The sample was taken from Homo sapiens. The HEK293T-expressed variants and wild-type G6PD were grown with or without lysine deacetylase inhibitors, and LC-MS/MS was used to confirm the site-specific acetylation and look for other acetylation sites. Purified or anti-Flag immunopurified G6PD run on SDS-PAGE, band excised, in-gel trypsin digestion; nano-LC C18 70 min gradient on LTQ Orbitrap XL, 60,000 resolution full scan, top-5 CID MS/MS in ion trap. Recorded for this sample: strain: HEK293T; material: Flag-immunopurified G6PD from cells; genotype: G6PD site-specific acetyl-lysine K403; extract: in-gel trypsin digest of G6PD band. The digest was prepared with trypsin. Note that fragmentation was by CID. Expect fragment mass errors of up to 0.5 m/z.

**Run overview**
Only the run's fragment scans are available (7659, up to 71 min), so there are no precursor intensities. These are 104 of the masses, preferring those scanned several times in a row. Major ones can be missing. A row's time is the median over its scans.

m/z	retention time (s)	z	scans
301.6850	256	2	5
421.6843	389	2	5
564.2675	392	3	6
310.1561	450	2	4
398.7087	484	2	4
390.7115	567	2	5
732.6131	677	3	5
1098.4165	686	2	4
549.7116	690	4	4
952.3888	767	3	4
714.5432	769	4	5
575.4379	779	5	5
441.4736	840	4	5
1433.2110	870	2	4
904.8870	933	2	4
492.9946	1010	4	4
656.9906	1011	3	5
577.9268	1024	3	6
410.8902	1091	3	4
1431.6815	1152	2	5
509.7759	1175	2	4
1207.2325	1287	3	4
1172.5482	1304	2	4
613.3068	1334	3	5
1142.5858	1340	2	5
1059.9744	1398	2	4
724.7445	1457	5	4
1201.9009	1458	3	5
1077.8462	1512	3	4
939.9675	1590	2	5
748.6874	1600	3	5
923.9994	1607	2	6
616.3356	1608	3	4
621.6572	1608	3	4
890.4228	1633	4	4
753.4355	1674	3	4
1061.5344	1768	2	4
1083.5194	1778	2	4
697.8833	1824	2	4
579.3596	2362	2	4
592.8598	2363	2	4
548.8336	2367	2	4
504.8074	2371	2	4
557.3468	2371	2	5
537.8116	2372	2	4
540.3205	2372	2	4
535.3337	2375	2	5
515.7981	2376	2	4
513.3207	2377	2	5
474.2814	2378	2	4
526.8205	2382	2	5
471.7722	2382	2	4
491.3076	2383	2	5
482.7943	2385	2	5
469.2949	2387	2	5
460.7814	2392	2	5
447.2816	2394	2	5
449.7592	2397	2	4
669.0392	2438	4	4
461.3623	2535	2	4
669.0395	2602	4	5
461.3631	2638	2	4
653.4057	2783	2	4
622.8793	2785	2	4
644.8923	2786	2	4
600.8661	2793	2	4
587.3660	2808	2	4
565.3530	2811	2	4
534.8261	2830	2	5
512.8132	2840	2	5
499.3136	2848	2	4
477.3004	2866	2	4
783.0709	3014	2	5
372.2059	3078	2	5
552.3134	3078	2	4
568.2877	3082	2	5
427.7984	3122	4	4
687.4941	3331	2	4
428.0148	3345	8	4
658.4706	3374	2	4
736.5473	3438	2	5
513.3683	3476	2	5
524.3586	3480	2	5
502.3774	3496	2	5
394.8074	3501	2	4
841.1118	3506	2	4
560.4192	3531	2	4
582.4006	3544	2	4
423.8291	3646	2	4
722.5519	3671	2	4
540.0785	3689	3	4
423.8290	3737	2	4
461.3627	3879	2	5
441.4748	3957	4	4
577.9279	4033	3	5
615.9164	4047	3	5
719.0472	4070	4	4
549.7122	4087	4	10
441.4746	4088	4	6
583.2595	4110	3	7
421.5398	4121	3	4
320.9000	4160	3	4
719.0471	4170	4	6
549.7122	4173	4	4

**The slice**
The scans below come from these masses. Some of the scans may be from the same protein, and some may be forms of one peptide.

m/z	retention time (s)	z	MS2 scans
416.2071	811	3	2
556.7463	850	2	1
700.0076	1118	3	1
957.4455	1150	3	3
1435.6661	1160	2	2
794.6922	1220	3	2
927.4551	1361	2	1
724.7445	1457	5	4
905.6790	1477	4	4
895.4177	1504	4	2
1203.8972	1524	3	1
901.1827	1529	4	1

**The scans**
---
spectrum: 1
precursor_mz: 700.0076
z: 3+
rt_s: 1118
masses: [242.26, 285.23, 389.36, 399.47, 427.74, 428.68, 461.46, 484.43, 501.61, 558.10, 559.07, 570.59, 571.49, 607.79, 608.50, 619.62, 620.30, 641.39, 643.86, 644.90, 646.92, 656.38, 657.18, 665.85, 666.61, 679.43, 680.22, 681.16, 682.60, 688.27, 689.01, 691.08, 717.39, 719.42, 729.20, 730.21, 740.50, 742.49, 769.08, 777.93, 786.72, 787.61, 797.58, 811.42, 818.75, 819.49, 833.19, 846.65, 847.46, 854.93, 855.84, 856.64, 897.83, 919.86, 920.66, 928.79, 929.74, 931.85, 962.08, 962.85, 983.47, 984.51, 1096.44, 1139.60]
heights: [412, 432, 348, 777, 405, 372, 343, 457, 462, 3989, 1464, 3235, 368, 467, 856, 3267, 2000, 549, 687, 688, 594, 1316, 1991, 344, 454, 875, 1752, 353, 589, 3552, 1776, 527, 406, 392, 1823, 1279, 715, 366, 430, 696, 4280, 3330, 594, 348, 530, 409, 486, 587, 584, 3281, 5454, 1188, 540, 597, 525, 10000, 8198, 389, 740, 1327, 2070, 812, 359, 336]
Match: no reliable match

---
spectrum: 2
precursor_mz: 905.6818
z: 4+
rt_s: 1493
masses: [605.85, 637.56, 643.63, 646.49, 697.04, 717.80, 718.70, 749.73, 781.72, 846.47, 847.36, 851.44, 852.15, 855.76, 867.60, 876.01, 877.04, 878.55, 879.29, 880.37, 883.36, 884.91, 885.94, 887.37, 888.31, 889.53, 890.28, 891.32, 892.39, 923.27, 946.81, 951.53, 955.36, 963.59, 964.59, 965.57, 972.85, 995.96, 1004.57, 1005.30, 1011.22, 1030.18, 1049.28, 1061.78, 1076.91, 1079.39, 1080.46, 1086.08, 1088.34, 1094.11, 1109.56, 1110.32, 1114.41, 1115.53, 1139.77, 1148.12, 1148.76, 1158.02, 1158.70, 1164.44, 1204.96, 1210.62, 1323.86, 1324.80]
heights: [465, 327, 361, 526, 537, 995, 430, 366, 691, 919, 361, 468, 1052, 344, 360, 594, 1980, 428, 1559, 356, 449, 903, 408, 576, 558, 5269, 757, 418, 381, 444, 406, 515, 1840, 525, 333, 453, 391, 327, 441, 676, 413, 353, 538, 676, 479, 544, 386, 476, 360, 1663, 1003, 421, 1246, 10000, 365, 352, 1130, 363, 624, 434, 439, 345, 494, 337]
Match: DVMQNHLLQMLC(+57.02)LVAM(+31.99)EKPASTNSDDVRDEK - moderate; else DVMQNHLLQM(+31.99)LC(+57.02)LVAMEKPASTNSDDVRDEK - very low
Source protein: Glucose-6-phosphate 1-dehydrogenase (G6PD, P11413), if the peptide is right
Labelled peaks under the best match: 717.80 = y13^2, 1079.39 = b9, 1080.46 = b9 13C, 1094.11 = b18^2, 1115.53 = b29^3, 1148.76 = y20^2

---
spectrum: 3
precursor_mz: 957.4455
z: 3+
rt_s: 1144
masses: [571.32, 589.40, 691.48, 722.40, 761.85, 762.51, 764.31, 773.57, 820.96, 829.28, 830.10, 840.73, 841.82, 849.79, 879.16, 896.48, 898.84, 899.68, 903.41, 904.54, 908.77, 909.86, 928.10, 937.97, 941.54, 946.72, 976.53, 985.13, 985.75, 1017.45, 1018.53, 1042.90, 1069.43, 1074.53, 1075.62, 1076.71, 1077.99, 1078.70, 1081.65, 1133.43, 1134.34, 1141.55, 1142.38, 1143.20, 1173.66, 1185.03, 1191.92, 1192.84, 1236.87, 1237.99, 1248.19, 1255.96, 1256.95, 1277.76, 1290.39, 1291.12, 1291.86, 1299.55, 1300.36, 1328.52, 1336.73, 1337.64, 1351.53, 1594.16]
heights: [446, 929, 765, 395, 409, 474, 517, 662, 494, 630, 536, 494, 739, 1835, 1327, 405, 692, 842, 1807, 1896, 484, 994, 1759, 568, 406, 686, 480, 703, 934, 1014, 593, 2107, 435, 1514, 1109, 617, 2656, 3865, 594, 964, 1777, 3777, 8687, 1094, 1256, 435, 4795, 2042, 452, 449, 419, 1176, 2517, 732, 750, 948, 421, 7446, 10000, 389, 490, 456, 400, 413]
Match: no peptide assigned

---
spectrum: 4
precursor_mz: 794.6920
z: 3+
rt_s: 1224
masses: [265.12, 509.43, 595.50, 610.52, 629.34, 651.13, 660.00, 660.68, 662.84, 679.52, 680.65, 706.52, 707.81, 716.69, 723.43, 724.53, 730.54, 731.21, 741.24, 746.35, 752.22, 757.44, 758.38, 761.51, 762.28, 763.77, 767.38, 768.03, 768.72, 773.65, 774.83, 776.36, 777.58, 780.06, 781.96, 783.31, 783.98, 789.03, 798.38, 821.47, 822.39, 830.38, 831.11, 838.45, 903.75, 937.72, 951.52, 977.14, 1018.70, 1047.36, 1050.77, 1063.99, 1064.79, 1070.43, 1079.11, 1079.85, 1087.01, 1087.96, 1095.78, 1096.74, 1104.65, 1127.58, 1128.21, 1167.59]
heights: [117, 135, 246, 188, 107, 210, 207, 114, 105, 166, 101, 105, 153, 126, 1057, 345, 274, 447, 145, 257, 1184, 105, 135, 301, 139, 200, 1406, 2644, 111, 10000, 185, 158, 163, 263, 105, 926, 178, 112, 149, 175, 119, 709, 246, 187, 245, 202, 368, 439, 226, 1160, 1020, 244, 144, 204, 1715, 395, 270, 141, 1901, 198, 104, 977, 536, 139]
Match: unidentified

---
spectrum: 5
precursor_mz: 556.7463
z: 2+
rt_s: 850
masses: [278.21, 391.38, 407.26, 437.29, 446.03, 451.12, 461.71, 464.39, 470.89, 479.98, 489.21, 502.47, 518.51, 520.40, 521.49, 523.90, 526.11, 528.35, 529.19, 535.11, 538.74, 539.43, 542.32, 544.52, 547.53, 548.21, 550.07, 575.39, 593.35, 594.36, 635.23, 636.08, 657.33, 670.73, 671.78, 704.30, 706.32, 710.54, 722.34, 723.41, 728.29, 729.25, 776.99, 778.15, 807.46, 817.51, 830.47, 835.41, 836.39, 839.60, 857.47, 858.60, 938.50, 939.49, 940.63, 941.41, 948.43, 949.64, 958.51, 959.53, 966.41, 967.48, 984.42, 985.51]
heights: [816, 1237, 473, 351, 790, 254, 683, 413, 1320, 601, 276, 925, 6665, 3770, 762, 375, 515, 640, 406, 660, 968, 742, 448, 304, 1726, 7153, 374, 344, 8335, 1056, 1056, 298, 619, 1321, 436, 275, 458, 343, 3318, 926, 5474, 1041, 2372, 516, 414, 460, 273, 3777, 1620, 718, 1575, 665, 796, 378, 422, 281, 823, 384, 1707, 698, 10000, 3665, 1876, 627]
Match: GPTEADELMK with a sodium ion in place of a proton (+21.982 Da); the site is not settled - high
Source protein: Glucose-6-phosphate 1-dehydrogenase (G6PD, P11413)
Labelled peaks: 278.21 = y2, 391.38 = y3, 407.26 = b4, 470.89 = y8-18^2, 520.40 = y4, 521.49 = y4 13C, 528.35 = y9^2, 548.21 = p-18^2, 575.39 = b6-18, 593.35 = b6, 594.36 = b6 13C, 704.30 = b7-18, 722.34 = b7, 723.41 = b7 13C, 807.46 = a8, 817.51 = b8-18, 835.41 = b8, 836.39 = b8 13C, 857.47 = y7, 858.60 = y7 13C, 938.50 = a9, 948.43 = b9-18, 958.51 = y8, 959.53 = y8 13C, 966.41 = b9, 967.48 = b9 13C

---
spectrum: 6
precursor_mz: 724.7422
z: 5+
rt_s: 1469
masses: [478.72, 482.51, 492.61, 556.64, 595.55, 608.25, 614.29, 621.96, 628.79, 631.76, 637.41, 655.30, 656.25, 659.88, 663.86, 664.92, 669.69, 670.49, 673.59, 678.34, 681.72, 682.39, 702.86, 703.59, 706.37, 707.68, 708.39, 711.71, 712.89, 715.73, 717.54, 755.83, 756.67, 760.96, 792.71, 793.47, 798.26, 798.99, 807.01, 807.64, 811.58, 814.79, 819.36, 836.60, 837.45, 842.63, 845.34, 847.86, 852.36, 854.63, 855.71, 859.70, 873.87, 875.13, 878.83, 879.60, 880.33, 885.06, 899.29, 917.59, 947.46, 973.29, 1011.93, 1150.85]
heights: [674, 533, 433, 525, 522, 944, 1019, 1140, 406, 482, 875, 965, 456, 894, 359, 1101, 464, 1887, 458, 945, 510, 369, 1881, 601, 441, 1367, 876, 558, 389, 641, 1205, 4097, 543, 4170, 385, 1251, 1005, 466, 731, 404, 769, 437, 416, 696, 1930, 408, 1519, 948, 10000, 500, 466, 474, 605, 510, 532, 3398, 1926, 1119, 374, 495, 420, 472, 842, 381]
Match: DVMQNHLLQM(+31.99)LC(+57.02)LVAMEKPASTNSDDVRDEK - very low; else DVM(+31.99)QNHLLQMLC(+57.02)LVAMEKPASTNSDDVRDEK - very low
Source protein: Glucose-6-phosphate 1-dehydrogenase (G6PD, P11413), if the peptide is right
Labelled peaks under the best match: 608.25 = y16^3, 621.96 = b10^2, 664.92 = y18^3, 678.34 = b11^2, 717.54 = y13^2, 755.83 = y20^3, 793.47 = y21^3, 847.86 = y22^3

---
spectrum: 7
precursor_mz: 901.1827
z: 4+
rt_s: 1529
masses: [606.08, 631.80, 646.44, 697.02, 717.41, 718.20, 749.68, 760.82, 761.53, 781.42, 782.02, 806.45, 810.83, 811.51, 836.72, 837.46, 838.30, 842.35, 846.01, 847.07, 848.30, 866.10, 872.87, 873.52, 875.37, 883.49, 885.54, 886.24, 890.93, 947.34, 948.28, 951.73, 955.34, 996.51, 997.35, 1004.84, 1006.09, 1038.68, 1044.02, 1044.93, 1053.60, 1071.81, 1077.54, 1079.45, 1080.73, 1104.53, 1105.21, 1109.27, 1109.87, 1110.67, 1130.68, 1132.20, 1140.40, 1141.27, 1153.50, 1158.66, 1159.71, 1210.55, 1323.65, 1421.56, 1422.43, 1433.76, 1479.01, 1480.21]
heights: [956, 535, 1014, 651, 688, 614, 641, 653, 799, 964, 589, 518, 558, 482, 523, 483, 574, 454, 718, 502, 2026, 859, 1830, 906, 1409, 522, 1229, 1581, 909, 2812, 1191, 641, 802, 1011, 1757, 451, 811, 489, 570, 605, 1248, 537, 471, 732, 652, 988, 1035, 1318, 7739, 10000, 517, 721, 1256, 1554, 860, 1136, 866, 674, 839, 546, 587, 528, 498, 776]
Match: DVMQNHLLQMLC(+71.04)LVAMEKPASTNSDDVRDEK - high
Source protein: Glucose-6-phosphate 1-dehydrogenase (G6PD, P11413)
Labelled peaks: 606.08 = b10^2, 646.44 = y5, 717.41 = y13^2, 761.53 = y6, 781.42 = y14^2, 838.30 = b7, 846.01 = y15^2, 890.93 = b15^2, 947.34 = y17^2 or b16-18^2, 996.51 = y18^2, 1077.54 = y9, 1079.45 = b9, 1109.87 = b29^3, 1140.40 = y20^2, 1210.55 = b10, 1323.65 = b11, 1433.76 = y13

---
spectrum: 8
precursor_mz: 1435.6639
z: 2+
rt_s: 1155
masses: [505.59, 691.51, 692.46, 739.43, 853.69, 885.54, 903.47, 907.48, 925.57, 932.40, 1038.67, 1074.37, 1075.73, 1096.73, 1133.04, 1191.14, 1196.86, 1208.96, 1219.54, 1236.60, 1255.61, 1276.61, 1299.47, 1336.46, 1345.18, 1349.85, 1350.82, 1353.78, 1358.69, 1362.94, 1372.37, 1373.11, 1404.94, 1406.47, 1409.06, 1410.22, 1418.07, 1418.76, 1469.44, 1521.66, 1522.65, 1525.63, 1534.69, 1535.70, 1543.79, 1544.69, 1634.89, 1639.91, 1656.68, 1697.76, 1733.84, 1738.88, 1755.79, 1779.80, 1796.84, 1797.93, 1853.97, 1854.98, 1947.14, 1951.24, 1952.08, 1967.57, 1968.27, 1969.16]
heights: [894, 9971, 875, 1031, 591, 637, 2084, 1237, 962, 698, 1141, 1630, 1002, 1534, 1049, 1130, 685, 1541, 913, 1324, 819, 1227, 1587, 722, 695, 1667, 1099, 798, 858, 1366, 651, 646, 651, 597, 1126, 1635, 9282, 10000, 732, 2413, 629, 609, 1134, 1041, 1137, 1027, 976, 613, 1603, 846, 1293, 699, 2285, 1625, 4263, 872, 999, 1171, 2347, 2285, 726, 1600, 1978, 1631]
Match: C(+57.02)ISEVQANNVVLGQYVGNPDGEGEATK + a sodium ion in place of a proton (+21.982 Da) (site open) - high
Source protein: Glucose-6-phosphate 1-dehydrogenase (G6PD, P11413)
Labelled peaks: 691.51 = y7, 692.46 = y7 13C, 739.43 = b6, 885.54 = y9-18, 903.47 = y9, 907.48 = b8-17, 1038.67 = b9, 1074.37 = y11, 1219.54 = b11-17, 1236.60 = b11, 1255.61 = y24^2, 1299.47 = y25^2, 1336.46 = y13, 1349.85 = b12, 1350.82 = b12 13C, 1406.47 = b13, 1521.66 = y15, 1522.65 = y15 13C, 1534.69 = b14, 1535.70 = b14 13C, 1634.89 = y16, 1697.76 = b15, 1733.84 = y17, 1779.80 = b16-17, 1796.84 = b16, 1797.93 = b16 13C, 1853.97 = b17, 1854.98 = b17 13C, 1947.14 = y19

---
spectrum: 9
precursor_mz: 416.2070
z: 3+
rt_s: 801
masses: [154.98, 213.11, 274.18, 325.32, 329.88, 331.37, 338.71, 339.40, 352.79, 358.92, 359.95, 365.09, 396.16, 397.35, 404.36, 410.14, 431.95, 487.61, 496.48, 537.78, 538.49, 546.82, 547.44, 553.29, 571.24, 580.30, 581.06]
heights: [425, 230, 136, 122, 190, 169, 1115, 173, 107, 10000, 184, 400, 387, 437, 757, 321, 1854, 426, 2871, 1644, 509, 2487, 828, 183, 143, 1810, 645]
Match: GPTEADELMKR - very high
Source protein: Glucose-6-phosphate 1-dehydrogenase (G6PD, P11413)
Labelled peaks: 154.98 = b2, 338.71 = y5^2, 358.92 = y9-18^3, 365.09 = y9^3, 396.16 = y6^2, 397.35 = y10^3, 431.95 = y7^2, 496.48 = y8^2, 537.78 = y9-18^2, 546.82 = y9^2, 547.44 = y4, 571.24 = b6

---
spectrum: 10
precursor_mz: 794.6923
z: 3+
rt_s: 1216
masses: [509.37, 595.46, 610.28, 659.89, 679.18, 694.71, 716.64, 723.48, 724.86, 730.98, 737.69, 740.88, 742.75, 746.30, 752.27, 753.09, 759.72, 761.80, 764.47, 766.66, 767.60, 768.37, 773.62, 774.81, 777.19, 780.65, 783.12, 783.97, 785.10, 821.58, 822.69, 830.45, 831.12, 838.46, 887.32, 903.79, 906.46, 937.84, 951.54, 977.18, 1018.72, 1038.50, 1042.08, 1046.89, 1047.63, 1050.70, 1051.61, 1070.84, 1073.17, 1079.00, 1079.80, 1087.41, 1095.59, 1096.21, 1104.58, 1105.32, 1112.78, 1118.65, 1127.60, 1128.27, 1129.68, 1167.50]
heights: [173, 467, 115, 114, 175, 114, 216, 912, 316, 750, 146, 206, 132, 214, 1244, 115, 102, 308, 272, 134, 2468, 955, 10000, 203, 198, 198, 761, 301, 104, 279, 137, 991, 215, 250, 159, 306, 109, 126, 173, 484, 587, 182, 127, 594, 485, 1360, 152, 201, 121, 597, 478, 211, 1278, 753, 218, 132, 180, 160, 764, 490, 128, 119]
Match: unknown

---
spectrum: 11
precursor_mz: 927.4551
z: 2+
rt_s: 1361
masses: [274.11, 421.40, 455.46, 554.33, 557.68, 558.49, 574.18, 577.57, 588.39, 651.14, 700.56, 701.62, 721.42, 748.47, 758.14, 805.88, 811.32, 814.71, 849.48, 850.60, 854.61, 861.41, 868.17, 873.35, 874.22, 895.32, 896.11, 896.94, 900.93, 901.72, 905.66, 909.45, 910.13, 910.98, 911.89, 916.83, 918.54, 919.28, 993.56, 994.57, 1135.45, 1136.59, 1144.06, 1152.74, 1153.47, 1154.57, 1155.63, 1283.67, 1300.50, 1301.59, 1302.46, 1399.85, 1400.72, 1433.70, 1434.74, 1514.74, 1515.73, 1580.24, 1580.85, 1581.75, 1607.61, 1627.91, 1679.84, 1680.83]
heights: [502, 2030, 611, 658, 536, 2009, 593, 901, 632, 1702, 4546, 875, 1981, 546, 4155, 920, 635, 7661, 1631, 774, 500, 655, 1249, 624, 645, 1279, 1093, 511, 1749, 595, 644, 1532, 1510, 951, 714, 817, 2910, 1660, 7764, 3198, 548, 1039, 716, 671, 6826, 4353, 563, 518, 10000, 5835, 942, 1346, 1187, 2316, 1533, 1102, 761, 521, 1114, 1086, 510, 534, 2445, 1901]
Match: LILDVFC(+57.02)GSQM(+31.99)HFVR - high
Source protein: Glucose-6-phosphate 1-dehydrogenase (G6PD, P11413)
Labelled peaks: 274.11 = y2, 421.40 = y3, 455.46 = b4, 554.33 = b5, 558.49 = y4, 577.57 = y9^2, 651.14 = y10^2, 700.56 = y11^2, 721.42 = y5, 758.14 = y12^2, 814.71 = y13^2, 849.48 = y6, 850.60 = y6 13C, 861.41 = b7, 993.56 = y8, 994.57 = y8 13C, 1135.45 = y9-18, 1136.59 = y9-17, 1153.47 = y9, 1154.57 = y9 13C, 1283.67 = y10-17, 1300.50 = y10, 1301.59 = y10 13C, 1399.85 = y11, 1400.72 = y11 13C, 1433.70 = b12, 1434.74 = b12 13C, 1514.74 = y12, 1515.73 = y12 13C, 1580.85 = b13, 1581.75 = b13 13C, 1627.91 = y13, 1679.84 = b14, 1680.83 = b14 13C

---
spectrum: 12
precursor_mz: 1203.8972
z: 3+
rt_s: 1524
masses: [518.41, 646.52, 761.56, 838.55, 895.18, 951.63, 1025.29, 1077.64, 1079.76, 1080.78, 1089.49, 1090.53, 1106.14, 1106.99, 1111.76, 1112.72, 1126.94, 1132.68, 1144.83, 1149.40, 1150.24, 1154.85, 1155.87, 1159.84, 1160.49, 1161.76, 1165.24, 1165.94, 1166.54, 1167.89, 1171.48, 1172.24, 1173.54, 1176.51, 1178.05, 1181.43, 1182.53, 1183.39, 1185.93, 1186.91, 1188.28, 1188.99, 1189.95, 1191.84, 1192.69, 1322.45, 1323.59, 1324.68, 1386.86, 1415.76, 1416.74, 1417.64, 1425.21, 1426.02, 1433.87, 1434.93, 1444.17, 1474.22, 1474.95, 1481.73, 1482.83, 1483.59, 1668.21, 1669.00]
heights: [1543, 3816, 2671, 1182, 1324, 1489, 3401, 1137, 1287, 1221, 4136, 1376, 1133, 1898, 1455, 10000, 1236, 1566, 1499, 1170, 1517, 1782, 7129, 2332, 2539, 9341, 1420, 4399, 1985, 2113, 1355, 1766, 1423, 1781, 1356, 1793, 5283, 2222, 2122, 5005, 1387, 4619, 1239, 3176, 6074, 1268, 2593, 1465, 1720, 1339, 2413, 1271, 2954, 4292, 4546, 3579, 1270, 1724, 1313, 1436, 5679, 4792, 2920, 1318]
Match: DVMQNHLLQMLC(+57.02)LVAMEKPASTNSDDVRDEK and a sodium ion in place of a proton (+21.982 Da), position not fixed by the fragments - low
Source protein: Glucose-6-phosphate 1-dehydrogenase (G6PD, P11413), if the peptide is right
Labelled peaks: 646.52 = y5, 761.56 = y6, 838.55 = b7, 951.63 = b8, 1025.29 = b17^2, 1077.64 = y9, 1079.76 = b9, 1089.49 = b18^2, 1165.94 = y30^3, 1173.54 = b20^2, 1192.69 = b10-18, 1386.86 = y24^2, 1415.76 = y13-18, 1425.21 = b25^2, 1433.87 = y13, 1434.93 = y13 13C, 1482.83 = b26^2, 1668.21 = b29^2

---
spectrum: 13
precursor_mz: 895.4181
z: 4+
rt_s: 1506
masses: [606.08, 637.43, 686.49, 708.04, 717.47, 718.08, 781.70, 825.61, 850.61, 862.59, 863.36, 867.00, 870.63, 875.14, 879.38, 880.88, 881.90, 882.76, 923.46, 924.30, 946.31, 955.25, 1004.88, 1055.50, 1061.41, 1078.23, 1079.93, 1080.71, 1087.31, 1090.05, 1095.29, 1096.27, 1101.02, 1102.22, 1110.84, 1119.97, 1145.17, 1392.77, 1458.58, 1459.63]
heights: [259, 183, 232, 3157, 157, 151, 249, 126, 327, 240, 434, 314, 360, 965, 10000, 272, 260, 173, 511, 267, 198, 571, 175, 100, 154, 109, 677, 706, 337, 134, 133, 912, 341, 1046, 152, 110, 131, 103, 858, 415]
Match: DVMQNHLLQMLC(+47.98)LVAMEKPASTNSDDVRDEK - very low
Source protein: Glucose-6-phosphate 1-dehydrogenase (G6PD, P11413), if the peptide is right
Labelled peaks: 606.08 = b10^2, 781.70 = y14^2, 879.38 = b15^2, 923.46 = a8, 1096.27 = b29-17^3 or b29-18^3, 1102.22 = b29^3, 1458.58 = b26-18^2 or b26-17^2

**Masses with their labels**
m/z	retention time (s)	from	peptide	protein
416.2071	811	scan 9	GPTEADELMKR	G6PD
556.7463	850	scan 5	GPTEADELMK + a sodium ion in place of a proton (+21.982 Da) (site open)	G6PD
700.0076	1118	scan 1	unassigned	-
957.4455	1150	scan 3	unassigned	-
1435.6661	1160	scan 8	C(+57.02)ISEVQANNVVLGQYVGNPDGEGEATK, carrying a sodium ion in place of a proton (+21.982 Da) at an undetermined site	G6PD
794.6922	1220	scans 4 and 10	unassigned	-
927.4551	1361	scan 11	LILDVFC(+57.02)GSQM(+31.99)HFVR	G6PD
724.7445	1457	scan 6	DVMQNHLLQM(+31.99)LC(+57.02)LVAMEKPASTNSDDVRDEK (only a guess)	G6PD, if the peptide is right
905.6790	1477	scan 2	DVMQNHLLQMLC(+57.02)LVAM(+31.99)EKPASTNSDDVRDEK (uncertain)	G6PD, if the peptide is right
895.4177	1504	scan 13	DVMQNHLLQMLC(+47.98)LVAMEKPASTNSDDVRDEK (only a guess)	G6PD, if the peptide is right
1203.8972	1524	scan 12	DVMQNHLLQMLC(+57.02)LVAMEKPASTNSDDVRDEK plus a sodium ion in place of a proton (+21.982 Da), site not determined (only a guess)	G6PD, if the peptide is right
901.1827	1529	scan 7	DVMQNHLLQMLC(+71.04)LVAMEKPASTNSDDVRDEK	G6PD

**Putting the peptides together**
- Scans 5, 7, 8, 9 and 11: 5 peptides of Glucose-6-phosphate 1-dehydrogenase (G6PD, P11413). These scans cover residues 258-288, 294-320, 440-454 and 488-498 of its 515 residues. Scans 2, 6, 12 and 13 may belong here too.